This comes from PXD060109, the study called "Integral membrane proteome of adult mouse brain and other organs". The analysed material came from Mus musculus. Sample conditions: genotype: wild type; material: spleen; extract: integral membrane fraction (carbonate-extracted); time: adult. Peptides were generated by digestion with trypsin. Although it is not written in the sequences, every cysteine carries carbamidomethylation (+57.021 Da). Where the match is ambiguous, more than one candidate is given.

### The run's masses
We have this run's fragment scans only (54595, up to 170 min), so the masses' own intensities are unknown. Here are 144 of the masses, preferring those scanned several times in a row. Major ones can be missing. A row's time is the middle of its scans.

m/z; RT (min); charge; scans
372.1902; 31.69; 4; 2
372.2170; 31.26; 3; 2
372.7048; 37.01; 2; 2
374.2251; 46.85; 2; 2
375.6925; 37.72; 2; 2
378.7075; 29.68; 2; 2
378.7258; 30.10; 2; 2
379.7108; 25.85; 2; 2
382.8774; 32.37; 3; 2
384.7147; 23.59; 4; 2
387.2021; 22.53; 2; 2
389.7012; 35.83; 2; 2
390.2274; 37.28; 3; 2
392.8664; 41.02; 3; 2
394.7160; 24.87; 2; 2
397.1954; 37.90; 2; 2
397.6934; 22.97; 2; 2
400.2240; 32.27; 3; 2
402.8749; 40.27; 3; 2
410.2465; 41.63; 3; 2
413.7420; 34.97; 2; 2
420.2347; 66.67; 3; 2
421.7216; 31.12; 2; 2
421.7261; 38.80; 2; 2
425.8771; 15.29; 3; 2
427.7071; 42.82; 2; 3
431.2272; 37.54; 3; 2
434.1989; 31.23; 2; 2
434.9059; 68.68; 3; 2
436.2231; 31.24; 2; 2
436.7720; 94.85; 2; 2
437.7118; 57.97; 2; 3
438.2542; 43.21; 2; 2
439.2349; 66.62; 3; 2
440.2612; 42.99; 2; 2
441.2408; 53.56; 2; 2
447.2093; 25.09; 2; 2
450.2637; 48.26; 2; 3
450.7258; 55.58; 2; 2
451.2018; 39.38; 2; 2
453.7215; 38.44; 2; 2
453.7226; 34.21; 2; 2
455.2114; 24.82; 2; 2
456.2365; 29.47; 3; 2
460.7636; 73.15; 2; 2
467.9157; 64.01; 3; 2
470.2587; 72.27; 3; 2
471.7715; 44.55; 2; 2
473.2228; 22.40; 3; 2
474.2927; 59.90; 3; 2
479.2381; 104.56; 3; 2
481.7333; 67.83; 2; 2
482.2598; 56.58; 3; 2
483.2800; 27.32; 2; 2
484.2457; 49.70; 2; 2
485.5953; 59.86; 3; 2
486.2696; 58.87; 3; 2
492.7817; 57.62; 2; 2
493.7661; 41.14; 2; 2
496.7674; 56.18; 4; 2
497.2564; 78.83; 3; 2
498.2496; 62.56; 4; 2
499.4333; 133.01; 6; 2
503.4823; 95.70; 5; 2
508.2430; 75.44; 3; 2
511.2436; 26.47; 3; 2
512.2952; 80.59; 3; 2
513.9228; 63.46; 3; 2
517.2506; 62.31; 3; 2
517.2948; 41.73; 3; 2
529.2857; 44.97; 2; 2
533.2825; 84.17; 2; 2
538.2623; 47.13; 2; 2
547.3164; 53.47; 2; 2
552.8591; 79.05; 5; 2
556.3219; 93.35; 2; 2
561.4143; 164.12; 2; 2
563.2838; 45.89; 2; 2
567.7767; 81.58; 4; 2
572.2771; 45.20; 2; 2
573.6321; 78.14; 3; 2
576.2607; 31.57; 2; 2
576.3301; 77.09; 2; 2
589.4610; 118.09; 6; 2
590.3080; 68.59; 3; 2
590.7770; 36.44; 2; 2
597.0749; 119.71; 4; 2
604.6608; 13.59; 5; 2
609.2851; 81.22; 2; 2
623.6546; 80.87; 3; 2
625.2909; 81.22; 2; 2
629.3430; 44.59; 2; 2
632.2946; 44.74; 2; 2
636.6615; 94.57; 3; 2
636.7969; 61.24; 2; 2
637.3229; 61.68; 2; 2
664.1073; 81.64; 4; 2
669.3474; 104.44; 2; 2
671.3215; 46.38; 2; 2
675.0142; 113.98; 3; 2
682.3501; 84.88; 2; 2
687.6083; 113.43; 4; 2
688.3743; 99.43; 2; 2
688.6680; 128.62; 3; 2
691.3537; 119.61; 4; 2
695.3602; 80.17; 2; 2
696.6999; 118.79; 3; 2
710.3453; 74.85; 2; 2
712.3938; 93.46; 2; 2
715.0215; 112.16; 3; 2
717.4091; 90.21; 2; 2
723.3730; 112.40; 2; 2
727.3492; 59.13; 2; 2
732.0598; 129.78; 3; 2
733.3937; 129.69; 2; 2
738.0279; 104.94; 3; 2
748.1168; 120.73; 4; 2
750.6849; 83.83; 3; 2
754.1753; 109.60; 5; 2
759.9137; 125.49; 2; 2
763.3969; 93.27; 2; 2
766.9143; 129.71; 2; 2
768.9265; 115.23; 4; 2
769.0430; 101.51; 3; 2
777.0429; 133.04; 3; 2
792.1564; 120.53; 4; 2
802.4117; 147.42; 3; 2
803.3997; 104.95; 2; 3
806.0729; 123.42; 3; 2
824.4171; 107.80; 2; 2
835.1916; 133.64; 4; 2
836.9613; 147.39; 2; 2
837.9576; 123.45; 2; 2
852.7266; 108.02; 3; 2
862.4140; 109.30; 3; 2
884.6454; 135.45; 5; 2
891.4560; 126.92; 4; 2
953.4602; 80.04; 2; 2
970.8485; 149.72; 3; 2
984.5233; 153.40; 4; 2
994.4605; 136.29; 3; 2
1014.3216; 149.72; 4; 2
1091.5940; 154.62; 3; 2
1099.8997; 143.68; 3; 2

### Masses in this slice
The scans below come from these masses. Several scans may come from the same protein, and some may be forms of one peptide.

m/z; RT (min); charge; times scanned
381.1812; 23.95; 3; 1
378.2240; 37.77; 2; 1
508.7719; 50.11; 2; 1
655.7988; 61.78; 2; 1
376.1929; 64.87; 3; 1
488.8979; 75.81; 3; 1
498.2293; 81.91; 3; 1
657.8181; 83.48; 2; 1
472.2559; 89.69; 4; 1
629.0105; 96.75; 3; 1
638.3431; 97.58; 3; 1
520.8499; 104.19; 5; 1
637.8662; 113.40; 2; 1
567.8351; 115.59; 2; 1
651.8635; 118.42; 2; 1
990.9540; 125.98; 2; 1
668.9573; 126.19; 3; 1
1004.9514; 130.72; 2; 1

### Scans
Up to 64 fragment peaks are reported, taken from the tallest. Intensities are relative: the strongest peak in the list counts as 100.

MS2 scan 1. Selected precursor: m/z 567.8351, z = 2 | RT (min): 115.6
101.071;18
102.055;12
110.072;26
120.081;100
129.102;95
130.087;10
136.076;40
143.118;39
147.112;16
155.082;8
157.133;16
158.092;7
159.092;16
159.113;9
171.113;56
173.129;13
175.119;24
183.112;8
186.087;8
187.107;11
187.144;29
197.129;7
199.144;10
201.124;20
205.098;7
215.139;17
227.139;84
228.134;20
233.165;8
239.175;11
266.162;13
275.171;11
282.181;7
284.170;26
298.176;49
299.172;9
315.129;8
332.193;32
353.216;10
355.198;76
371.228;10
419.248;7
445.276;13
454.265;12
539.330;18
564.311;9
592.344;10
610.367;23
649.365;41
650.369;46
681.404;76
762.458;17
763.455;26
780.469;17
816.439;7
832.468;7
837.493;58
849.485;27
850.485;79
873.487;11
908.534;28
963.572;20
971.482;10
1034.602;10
Assignment: (fo)-VVAGVAAALAHK
P(correct): 85%
Also possible: other (prob. 15%)
Fragment annotation: immonium H 110.072, y1-H2O 129.102, y1-NH3 130.087, y1 147.112, a2 199.144, b2 227.139, internal VAG 228.134, y2-H2O 266.162, y2 284.170, b3 298.176, internal AGVA 299.172, b4 355.198, y9^2 419.248, b5 454.265, y5 539.330, y6 610.367, b8-H2O 649.365, y7 681.404, b9-H2O 762.458, y9 837.493, y10 908.534

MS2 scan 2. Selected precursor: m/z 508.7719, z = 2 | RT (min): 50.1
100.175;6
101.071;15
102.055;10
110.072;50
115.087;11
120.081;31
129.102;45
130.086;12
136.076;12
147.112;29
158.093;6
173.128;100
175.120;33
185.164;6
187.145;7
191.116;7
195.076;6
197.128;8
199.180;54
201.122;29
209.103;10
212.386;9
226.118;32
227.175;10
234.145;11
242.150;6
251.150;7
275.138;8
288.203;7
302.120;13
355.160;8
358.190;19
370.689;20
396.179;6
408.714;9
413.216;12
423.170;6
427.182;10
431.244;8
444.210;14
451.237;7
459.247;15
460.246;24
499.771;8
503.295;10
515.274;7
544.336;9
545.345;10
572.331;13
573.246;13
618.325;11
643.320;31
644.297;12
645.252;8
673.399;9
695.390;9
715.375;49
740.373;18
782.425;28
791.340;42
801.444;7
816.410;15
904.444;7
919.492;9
Assignment: SLTPDNTIR
P(correct): 99%
Fragment annotation: y1-NH3 158.093, a2 173.128, y1 175.120, b2 201.122, y2 288.203, y6^2 358.190, y7^2 408.714, internal DNTI 444.210, precursor-H2O^2 499.771, y4 503.295, y5 618.325, y6 715.375, y7 816.410

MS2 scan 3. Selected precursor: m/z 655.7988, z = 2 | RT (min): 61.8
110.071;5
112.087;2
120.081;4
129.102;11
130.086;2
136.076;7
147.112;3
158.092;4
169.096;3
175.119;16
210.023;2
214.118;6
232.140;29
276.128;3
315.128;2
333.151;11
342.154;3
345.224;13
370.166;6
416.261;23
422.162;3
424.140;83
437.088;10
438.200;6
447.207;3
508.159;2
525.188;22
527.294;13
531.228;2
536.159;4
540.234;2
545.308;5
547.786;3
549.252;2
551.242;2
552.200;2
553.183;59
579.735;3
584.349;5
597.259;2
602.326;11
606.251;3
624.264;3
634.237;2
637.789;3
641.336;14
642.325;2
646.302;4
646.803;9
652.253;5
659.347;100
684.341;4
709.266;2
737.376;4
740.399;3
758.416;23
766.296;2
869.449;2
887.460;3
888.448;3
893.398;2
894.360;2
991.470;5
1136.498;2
Assignment: VNADEVGGEALGR and an aluminium ion in place of three protons (+23.958 Da), position not fixed by the fragments
P(correct): 90%
Fragment annotation: immonium R-NH3 112.087, y1-NH3 158.092, y1 175.119, b2 214.118, y2 232.140, internal GGEA 315.128, y3 345.224, y4 416.261, b4 424.140, a5 525.188, y5-H2O 527.294, b5-NH3 536.159, y11-H2O^2 540.234, y5 545.308, b5 553.183, y12-H2O^2 597.259, y6 602.326, b6-H2O 634.237, y7-H2O 641.336, y7-NH3 642.325, b6 652.253, y7 659.347, b7 709.266, y8-H2O 740.399, y8 758.416, b8 766.296, y9-H2O 869.449, y9 887.460

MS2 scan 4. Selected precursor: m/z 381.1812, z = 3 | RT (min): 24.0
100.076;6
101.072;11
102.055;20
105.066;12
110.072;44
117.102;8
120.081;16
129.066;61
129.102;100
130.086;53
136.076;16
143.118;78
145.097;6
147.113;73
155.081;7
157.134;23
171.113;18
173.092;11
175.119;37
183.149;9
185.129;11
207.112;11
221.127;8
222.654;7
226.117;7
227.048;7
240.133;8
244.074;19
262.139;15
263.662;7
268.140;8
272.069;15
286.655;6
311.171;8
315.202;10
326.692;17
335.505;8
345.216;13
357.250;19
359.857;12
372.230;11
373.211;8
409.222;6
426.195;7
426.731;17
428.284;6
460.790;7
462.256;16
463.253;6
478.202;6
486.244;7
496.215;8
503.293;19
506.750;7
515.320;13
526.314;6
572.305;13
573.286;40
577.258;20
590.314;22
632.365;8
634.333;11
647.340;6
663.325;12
Assignment: ECAEHSAPIK
P(correct): 99%
Fragment annotation: a1 102.055, immonium H 110.072, y1-H2O 129.102, y1-NH3 130.086, y1 147.113, b2-H2O 272.069, y6^2 326.692, y3 357.250, y8^2 426.731, y4 428.284, y9^2 506.750, y5 515.320

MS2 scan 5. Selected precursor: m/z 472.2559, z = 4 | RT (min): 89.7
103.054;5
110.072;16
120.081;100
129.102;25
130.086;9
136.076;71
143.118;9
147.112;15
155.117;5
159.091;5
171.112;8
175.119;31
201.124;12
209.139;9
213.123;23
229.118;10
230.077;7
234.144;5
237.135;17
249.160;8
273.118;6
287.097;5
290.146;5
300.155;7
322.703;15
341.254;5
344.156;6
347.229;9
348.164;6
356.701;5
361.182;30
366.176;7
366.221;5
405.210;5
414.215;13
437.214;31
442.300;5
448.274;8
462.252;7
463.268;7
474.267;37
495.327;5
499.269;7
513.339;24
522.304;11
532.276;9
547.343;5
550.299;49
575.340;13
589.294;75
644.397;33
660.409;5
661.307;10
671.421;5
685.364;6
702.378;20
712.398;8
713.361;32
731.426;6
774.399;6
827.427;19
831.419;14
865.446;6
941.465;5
Assignment: KVITAFNDGLN(deam)HLDSLK
P(correct): 99%
Fragment annotation: immonium H 110.072, immonium F 120.081, y1-H2O 129.102, y1-NH3 130.086, y1 147.112, internal NDG 287.097, b3 341.254, y3 347.229, y6^2 356.701, internal LN(deam)H 366.176, y7-H2O^2 405.210, y7^2 414.215, b4 442.300, y4 462.252, b5-H2O 495.327, y9^2 499.269, b5 513.339, y5 575.340, b6 660.409, y6 712.398, y7 827.427

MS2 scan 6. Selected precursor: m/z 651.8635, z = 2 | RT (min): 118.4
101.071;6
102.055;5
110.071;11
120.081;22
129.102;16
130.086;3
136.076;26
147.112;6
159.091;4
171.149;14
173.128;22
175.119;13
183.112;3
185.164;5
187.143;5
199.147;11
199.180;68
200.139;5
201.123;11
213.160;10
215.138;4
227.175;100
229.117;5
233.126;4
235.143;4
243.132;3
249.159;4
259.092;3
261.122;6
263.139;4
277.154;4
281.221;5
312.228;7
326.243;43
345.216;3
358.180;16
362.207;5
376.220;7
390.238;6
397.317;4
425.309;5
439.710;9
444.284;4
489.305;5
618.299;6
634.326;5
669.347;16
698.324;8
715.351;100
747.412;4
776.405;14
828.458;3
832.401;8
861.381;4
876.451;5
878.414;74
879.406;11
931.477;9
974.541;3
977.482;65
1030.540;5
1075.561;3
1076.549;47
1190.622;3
Assignment: LLVVYPWT(fo)QR
P(correct): 85%
Also possible: other (prob. 15%)
Fragment annotation: immonium Q 101.071, immonium Y 136.076, immonium W 159.091, y1 175.119, internal LV-CO 185.164, a2 199.180, internal LV 213.160, b2 227.175, internal YP-CO 233.126, internal VY-CO 235.143, internal YP 261.122, internal VY 263.139, internal LVV 312.228, b3 326.243, y5^2 358.180, internal VVY 362.207, a4 397.317, b4 425.309, y6^2 439.710, y4 618.299, y5-NH3 698.324, y5 715.351, y6-NH3 861.381, y6 878.414, y7 977.482, y8 1076.549

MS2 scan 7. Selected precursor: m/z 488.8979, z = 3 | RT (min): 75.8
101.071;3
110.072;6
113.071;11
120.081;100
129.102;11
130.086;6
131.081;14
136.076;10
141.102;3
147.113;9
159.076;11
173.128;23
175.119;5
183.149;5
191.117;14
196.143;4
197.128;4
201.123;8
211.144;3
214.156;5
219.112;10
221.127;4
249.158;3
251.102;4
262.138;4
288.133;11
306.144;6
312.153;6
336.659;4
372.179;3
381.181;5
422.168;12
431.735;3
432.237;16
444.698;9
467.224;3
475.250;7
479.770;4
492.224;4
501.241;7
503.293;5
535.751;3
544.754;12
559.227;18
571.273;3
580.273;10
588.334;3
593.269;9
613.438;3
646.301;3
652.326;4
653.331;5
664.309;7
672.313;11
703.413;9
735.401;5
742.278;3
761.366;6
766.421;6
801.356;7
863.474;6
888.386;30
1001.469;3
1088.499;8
Assignment: GTFASLSELHCDK
P(correct): 99%
Fragment annotation: immonium H 110.072, immonium F 120.081, y1-H2O 129.102, y1-NH3 130.086, a2 131.081, y1 147.113, b2 159.076, internal SL-CO 173.128, internal FA-CO 191.117, internal SL 201.123, internal FA 219.112, y2 262.138, b3-H2O 288.133, b3 306.144, y5^2 336.659, y3 422.168, y7^2 444.698, internal SELH 467.224, y8^2 501.241, y9-H2O^2 535.751, y9^2 544.754, y4 559.227, y10-H2O^2 571.273, y10^2 580.273, b11-H2O^2 593.269, y5 672.313, y6 801.356, y7 888.386, y8 1001.469, y9 1088.499

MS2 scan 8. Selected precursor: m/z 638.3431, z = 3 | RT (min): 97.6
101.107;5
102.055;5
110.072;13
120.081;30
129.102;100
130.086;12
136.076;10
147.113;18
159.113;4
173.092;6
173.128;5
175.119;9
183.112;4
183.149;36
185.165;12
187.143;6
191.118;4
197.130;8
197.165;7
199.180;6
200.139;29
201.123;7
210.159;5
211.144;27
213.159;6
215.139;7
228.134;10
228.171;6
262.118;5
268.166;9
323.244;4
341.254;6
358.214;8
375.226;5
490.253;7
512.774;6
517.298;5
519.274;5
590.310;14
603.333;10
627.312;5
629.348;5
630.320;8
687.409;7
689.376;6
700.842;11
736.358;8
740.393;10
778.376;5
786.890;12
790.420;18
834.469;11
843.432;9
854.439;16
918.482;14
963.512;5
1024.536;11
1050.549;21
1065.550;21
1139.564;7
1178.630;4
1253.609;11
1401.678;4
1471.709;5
Relative to scan 5, the neutral mass is about 27.01 Da heavier. Recurring here: that scan's b3 and y1. Shifted by that mass, divided by the ion's charge: scan 5's y7 to 854.439, y9^2 to 512.774.
Assignment: KVITAFNDGLNHLDS(fo)LK
P(correct): 85%
Also possible: other (prob. 15%)
Fragment annotation: a1 101.107, immonium H 110.072, immonium F 120.081, y1-H2O 129.102, y1-NH3 130.086, y1 147.113, b2-H2O 210.159, b2-NH3 211.144, b2 228.171, b3-H2O 323.244, b3 341.254, y3 375.226, y4 490.253, y9^2 512.774, y5 603.333, y11^2 627.312, y12^2 700.842, y13^2 736.358, y6 740.393, y14-NH3^2 778.376, y14^2 786.890, y15^2 843.432, y7 854.439, y9 1024.536, y10 1139.564, y11 1253.609, y13 1471.709

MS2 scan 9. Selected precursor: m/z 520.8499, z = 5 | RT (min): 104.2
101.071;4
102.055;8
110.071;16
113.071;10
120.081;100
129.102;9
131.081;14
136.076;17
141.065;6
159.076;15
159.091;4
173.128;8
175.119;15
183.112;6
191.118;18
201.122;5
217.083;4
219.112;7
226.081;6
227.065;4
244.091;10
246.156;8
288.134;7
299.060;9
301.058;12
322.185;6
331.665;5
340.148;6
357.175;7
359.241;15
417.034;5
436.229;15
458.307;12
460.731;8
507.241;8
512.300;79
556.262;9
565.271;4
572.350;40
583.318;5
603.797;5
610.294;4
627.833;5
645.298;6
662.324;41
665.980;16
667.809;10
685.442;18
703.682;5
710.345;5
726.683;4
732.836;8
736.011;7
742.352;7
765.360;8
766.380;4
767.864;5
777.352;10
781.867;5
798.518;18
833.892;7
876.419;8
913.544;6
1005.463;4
Assignment: GTFANLSELHCDKLHVDPENFR as its M+1 isotope
P(correct): 65%
Also possible: GTFASLSELHCDRLHVDPENFR (prob. 25%)
The fragments do not clearly separate these candidates.
Fragment annotation, assuming the first: immonium E 102.055, immonium H 110.071, immonium F 120.081, a2 131.081, b2-H2O 141.065, b2 159.076, internal LS-CO 173.128, y1 175.119, internal LS-H2O 183.112, internal FA-CO 191.118, internal LS 201.122, internal SE 217.083, internal FA 219.112, b3-H2O 288.134, y2 322.185, y5^2 331.665, y3 436.229, y8^2 507.241, y13^3 556.262, y4 565.271, y10^2 627.833, y5-NH3 645.298, y5 662.324, y16^3 665.980, y17^3 703.682, y12^2 765.360, y6 777.352, y13^2 833.892, y7 876.419
Further peaks fit a co-eluting peptide: QDLLNVLAR (2+, m/z 521.31): b2 244.091, y2 246.156, b3 357.175, y3 359.241, y4 458.307, y5 572.350, y7 798.518, y8 913.544

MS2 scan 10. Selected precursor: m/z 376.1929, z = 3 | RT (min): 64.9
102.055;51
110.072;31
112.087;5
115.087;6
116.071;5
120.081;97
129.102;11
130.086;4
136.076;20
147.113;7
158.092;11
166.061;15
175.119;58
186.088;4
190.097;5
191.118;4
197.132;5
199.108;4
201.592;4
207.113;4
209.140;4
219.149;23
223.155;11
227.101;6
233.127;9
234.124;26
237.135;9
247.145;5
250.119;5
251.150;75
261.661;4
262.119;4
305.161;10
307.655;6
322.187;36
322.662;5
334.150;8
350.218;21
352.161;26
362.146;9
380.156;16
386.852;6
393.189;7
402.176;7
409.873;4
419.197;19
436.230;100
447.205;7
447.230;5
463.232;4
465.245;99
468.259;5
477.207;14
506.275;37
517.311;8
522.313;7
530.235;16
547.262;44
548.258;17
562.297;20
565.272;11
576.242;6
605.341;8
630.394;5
Assignment: LHVDPENFR
P(correct): 99%
Fragment annotation: immonium E 102.055, immonium H 110.072, immonium R-NH3 112.087, immonium F 120.081, y1-NH3 158.092, y1 175.119, internal PE-CO 199.108, internal HV-CO 209.140, a2 223.155, internal PE 227.101, b4^2 233.127, internal NF-CO 234.124, internal HV 237.135, b2 251.150, internal NF 262.119, y2-NH3 305.161, y2 322.187, y5-H2O^2 322.662, b3 350.218, internal HVD 352.161, y3 436.230, b4-H2O 447.230, b4 465.245, y4-H2O 547.262, b5 562.297, y4 565.272

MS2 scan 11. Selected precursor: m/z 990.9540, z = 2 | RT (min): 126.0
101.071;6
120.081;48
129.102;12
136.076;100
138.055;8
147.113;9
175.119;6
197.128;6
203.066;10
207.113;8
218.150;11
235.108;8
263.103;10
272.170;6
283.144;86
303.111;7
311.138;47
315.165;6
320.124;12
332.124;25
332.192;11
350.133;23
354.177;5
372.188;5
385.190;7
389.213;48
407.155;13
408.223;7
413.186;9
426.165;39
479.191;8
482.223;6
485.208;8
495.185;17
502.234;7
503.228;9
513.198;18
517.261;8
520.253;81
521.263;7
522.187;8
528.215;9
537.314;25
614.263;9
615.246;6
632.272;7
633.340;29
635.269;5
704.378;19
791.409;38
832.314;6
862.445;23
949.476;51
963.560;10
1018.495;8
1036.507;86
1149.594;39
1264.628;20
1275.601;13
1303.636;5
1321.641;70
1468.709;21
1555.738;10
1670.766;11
Assignment: YFDSFGDLSSASAIMGNAK
P(correct): 99%
Fragment annotation: immonium F 120.081, y1-H2O 129.102, immonium Y 136.076, y1 147.113, internal DS 203.066, internal SF-CO 207.113, y2 218.150, internal SF 235.108, internal FD 263.103, a2 283.144, internal MGN 303.111, b2 311.138, y3-NH3 315.165, internal FGD 320.124, internal FDS-H2O 332.124, y3 332.192, internal FDS 350.133, y4-NH3 372.188, y4 389.213, internal DSFG 407.155, b3 426.165, b4-H2O 495.185, y5-NH3 503.228, b4 513.198, y5 520.253, y6 633.340, y7 704.378, y8 791.409, b7 832.314, y9 862.445, y10 949.476, y11-H2O 1018.495, y11 1036.507, y12 1149.594, y13 1264.628, y14-H2O 1303.636, y14 1321.641, y15 1468.709, y16 1555.738, y17 1670.766

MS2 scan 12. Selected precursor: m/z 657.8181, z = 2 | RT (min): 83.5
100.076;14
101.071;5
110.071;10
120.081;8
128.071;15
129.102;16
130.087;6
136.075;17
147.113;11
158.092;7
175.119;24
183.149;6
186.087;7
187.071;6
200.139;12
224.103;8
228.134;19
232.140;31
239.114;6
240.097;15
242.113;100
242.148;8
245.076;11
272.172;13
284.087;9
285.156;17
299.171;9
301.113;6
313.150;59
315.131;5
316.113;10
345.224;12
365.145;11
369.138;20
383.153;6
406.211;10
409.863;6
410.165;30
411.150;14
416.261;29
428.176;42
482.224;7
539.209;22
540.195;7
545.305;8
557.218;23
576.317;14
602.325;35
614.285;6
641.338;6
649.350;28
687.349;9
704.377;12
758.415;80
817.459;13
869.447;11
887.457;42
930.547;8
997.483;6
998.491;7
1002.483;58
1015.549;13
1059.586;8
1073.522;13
Against scan 3, this peptide measures about 4.04 Da heavier. The peaks in common include that scan's y1, y2, y3, y4, y5, y6, y8 and y9. Moved by the same mass: scan 3's b4 to 428.176, b5 to 557.218.
Assignment: (fo)-VNADEVGGEALGR
P(correct): 90%
Fragment annotation: a1 100.076, b1 128.071, y1-NH3 158.092, y1 175.119, internal NA 186.087, internal AD 187.071, b2-H2O 224.103, y2 232.140, b2 242.113, internal ALG 242.148, internal DE 245.076, a3 285.156, internal NAD 301.113, b3 313.150, internal GGEA 315.131, internal ADE 316.113, y3 345.224, b4-H2O 410.165, b4-NH3 411.150, y4 416.261, b4 428.176, b5-H2O 539.209, b5-NH3 540.195, y5 545.305, b5 557.218, y6 602.325, y7-H2O 641.338, y8 758.415, y9-H2O 869.447, y9 887.457, y10 1002.483, y11 1073.522

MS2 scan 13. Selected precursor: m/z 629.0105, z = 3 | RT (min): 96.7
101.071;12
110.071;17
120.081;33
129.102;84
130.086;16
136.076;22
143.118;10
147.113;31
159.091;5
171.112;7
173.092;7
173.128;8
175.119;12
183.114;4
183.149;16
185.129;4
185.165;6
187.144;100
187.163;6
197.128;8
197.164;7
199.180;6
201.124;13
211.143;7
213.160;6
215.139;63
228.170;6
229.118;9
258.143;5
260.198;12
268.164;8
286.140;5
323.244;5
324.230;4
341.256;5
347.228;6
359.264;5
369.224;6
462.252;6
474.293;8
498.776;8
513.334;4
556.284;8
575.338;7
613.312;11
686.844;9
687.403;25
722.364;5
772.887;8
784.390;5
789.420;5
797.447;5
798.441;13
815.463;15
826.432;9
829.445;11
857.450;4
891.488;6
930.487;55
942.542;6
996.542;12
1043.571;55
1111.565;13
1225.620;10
Relative to scan 5, the neutral mass is about 0.98 Da lighter. The peaks in common include scan 5's b3, b5, y1, y3, y4 and y5. Shifted by that mass, divided by the ion's charge: scan 5's y7 to 826.432, y9^2 to 498.776.
Assignment: KVITAFNDGLNHLDSLK
P(correct): 99%
Fragment annotation: immonium H 110.071, immonium F 120.081, y1-H2O 129.102, y1-NH3 130.086, y1 147.113, b2-NH3 211.143, b2 228.170, y2 260.198, internal DGL 286.140, b3-H2O 323.244, b3-NH3 324.230, b3 341.256, y3 347.228, y4 462.252, y9^2 498.776, b5 513.334, y10^2 556.284, y5 575.338, y11^2 613.312, y12^2 686.844, y13^2 722.364, y14^2 772.887, y7 826.432, y9 996.542, y10 1111.565, y11 1225.620

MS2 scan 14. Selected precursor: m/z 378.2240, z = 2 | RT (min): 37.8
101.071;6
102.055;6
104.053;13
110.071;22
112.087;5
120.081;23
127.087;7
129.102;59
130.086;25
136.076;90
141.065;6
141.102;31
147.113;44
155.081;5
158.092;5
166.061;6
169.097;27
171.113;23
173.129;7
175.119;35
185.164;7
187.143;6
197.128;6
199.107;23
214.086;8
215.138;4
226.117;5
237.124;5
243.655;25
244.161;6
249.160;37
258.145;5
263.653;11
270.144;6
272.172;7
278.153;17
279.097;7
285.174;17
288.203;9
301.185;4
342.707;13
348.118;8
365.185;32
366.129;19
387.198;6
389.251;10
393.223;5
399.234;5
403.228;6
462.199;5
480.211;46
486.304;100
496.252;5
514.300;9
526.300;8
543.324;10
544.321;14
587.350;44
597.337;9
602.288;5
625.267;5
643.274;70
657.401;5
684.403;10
Assignment: APTPTLR
P(correct): 99%
Fragment annotation: immonium R-NH3 112.087, a2 141.102, y1-NH3 158.092, b2 169.097, y1 175.119, y4^2 243.655, b3 270.144, y5-H2O^2 285.174, y2 288.203, y6^2 342.707, y3 389.251, y4 486.304, y5 587.350, y6 684.403

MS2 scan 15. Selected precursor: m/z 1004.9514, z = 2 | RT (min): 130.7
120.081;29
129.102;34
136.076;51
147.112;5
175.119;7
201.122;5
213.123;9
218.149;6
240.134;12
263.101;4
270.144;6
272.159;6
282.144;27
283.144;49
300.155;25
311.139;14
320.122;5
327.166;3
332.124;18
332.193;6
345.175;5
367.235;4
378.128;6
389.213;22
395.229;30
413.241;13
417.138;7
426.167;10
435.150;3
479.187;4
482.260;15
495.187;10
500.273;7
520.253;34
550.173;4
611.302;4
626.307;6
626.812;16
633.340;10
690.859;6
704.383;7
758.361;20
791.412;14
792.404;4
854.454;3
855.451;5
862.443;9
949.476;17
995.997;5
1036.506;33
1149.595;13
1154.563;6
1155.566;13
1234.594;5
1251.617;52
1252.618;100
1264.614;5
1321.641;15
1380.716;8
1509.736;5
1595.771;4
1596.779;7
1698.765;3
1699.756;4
Relative to scan 11, this peptide measures about 27.99 Da heavier. Recurring here: that scan's y7, y8, y9, y10, y11, y12, y13 and y14. Shifted by that mass: that scan's y17 to 1698.765.
Assignment: YFDS(fo)FGDLSSASAIMGNAK
P(correct): 55%
Also possible: other (prob. 45%)
Fragment annotation: immonium F 120.081, y1-H2O 129.102, immonium Y 136.076, y1 147.112, y2-NH3 201.122, y2 218.149, internal SAI 272.159, a2 283.144, b2 311.139, internal S(fo)FG 320.122, y3 332.193, internal FDS(fo) 378.128, y4 389.213, b3 426.167, internal DS(fo)FG 435.150, y5 520.253, y6 633.340, y7 704.383, y8 791.412, y9 862.443, y10 949.476, y11 1036.506, y12 1149.595, y13 1264.614, y14 1321.641, y17 1698.765, y17 M+1 1699.756

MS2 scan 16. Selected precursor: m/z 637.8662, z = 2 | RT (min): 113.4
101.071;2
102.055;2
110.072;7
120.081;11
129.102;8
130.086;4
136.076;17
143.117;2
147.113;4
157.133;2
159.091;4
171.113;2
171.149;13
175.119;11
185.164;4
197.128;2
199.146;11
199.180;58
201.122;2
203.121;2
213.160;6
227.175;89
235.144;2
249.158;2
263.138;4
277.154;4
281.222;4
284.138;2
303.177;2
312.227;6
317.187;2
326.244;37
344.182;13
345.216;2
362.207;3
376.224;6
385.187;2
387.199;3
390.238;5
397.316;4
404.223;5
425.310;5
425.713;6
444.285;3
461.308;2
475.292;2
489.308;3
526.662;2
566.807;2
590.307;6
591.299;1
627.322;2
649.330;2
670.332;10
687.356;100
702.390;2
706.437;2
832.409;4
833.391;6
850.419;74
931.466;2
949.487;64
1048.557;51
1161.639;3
Against scan 6, the neutral mass is about 27.99 Da lighter. Shared peaks include scan 6's b2, b3, b4 and y1. Moved by the same mass, divided by the ion's charge: that scan's y4 to 590.307, y5 to 687.356, y5^2 to 344.182, y6 to 850.419, y6^2 to 425.713.
Assignment: LLVVYPWTQR
P(correct): 99%
Fragment annotation: immonium Q 101.071, immonium Y 136.076, immonium W 159.091, internal VV-CO 171.149, y1 175.119, internal LV-CO 185.164, internal VV 199.146, a2 199.180, internal LV 213.160, b2 227.175, internal VY-CO 235.144, internal VY 263.138, internal PW 284.138, y2 303.177, internal LVV 312.227, b3 326.244, y5^2 344.182, internal VVY 362.207, internal PWT 385.187, y3-NH3 387.199, a4 397.316, y3 404.223, b4 425.310, y6^2 425.713, internal LVVY 475.292, y4 590.307, y5-NH3 670.332, y5 687.356, y6-H2O 832.409, y6-NH3 833.391, y6 850.419, y7 949.487, y8 1048.557, y9 1161.639

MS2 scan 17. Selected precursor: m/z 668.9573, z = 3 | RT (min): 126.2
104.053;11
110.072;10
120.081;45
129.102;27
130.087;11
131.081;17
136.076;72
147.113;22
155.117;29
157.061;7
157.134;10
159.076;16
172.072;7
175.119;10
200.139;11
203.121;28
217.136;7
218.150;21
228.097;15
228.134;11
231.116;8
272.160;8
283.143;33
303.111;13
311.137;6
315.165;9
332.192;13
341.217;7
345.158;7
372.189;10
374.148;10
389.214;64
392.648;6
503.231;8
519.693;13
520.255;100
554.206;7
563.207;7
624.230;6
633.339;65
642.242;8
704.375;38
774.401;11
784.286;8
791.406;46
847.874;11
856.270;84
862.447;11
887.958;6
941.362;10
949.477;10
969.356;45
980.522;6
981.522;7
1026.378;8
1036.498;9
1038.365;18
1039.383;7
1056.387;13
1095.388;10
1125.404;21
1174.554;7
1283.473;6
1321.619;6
Compared with scan 11, the neutral mass is about 23.96 Da heavier. Recurring here: that scan's y4, y5, y6, y7, y8, y9, y10 and y11. Shifted by that mass: that scan's b7 to 856.270.
Assignment: YFDSFGDLSSASAIMGNAK with an aluminium ion in place of three protons (+23.958 Da) (unlocalised)
P(correct): 90%
Fragment annotation: immonium M 104.053, immonium F 120.081, y1-H2O 129.102, y1-NH3 130.087, internal SA-CO 131.081, immonium Y 136.076, y1 147.113, internal SA 159.076, internal GN 172.072, y2-H2O 200.139, y2 218.150, internal SAI 272.160, a2 283.143, internal MGN 303.111, b2 311.137, y3-NH3 315.165, y3 332.192, y4-NH3 372.189, internal MGNA 374.148, y4 389.214, y5-NH3 503.231, y5 520.255, y6 633.339, y7 704.375, y8 791.406, y17^2 847.874, b7 856.270, y9 862.447, a8 941.362, y10 949.477, b8 969.356, y11 1036.498, b9 1056.387, b10-H2O 1125.404, b12-H2O 1283.473

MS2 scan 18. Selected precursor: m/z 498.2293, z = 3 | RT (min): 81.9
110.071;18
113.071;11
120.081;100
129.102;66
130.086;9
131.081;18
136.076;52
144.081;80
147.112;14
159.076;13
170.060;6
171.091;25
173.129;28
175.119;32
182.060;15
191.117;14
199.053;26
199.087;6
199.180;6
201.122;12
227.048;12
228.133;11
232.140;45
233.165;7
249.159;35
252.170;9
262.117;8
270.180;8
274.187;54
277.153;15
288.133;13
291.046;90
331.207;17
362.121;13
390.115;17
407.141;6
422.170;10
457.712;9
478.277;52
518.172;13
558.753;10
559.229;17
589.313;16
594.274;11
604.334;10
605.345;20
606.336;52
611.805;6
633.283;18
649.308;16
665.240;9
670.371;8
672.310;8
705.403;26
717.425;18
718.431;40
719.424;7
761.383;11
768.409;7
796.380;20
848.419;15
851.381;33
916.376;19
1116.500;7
Against scan 7, the neutral mass is about 27.99 Da heavier. Recurring here: that scan's b2, y1, y3, y4 and y5. Shifted by that mass, divided by the ion's charge: that scan's y7 to 916.376, y9 to 1116.500, y9^2 to 558.753, y10^2 to 594.274.
Assignment: GTFASLS(fo)ELHCDK
P(correct): 70%
Also possible: other (prob. 30%)
Fragment annotation: immonium H 110.071, immonium F 120.081, y1-H2O 129.102, y1-NH3 130.086, a2 131.081, y1 147.112, b2 159.076, b3-H2O 288.133, y3 422.170, y9^2 558.753, y4 559.229, y10^2 594.274, y5 672.310, y7 916.376, y9 1116.500

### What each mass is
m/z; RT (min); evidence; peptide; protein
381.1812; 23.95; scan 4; ECAEHSAPIK; Slc17a5
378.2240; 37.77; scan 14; APTPTLR; Acp5
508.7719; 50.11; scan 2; SLTPDNTIR; Slc17a5
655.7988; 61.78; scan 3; VNADEVGGEALGR and an aluminium ion in place of three protons (+23.958 Da), position not fixed by the fragments; a variant or close relative of Hbb-b1
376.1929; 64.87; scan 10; LHVDPENFR; Hbb-b1 (or a close relative)
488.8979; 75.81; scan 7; GTFASLSELHCDK; Hbb-b1 (or a close relative)
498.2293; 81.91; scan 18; GTFASLS(fo)ELHCDK (uncertain); Hbb-b1 (or a close relative), if the peptide is right
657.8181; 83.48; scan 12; (fo)-VNADEVGGEALGR; a variant or close relative of Hbb-b1
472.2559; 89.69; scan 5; KVITAFNDGLN(deam)HLDSLK; Hbb-b1 (or a close relative)
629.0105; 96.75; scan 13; KVITAFNDGLNHLDSLK; Hbb-b1 (or a close relative)
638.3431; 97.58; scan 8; KVITAFNDGLNHLDS(fo)LK; Hbb-b1 (or a close relative)
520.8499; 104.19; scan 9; GTFANLSELHCDKLHVDPENFR as its M+1 isotope (uncertain); -
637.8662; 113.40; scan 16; LLVVYPWTQR; Hbb-b1 (or a close relative)
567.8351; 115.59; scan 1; (fo)-VVAGVAAALAHK; a variant or close relative of Hbb-b1
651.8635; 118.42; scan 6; LLVVYPWT(fo)QR; Hbb-b1 (or a close relative)
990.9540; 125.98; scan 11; YFDSFGDLSSASAIMGNAK; Hbb-b1 (or a close relative)
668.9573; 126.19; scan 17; YFDSFGDLSSASAIMGNAK plus an aluminium ion in place of three protons (+23.958 Da), site not determined; Hbb-b1 (or a close relative)
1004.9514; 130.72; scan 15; YFDS(fo)FGDLSSASAIMGNAK (uncertain); Hbb-b1 (or a close relative), if the peptide is right

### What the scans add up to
- Scans 1, 3, 5, 6, 7, 8, 10, 11, 12, 13, 16 and 17: 7 peptides of Hemoglobin subunit beta-1 (Hbb-b1, P02088) or of its close relatives. Scans 15 and 18 may belong here too.
- Scans 2 and 4: 2 peptides of Sialin (Slc17a5, Q8BN82). These scans cover residues 82-91 and 446-454 of its 495 residues.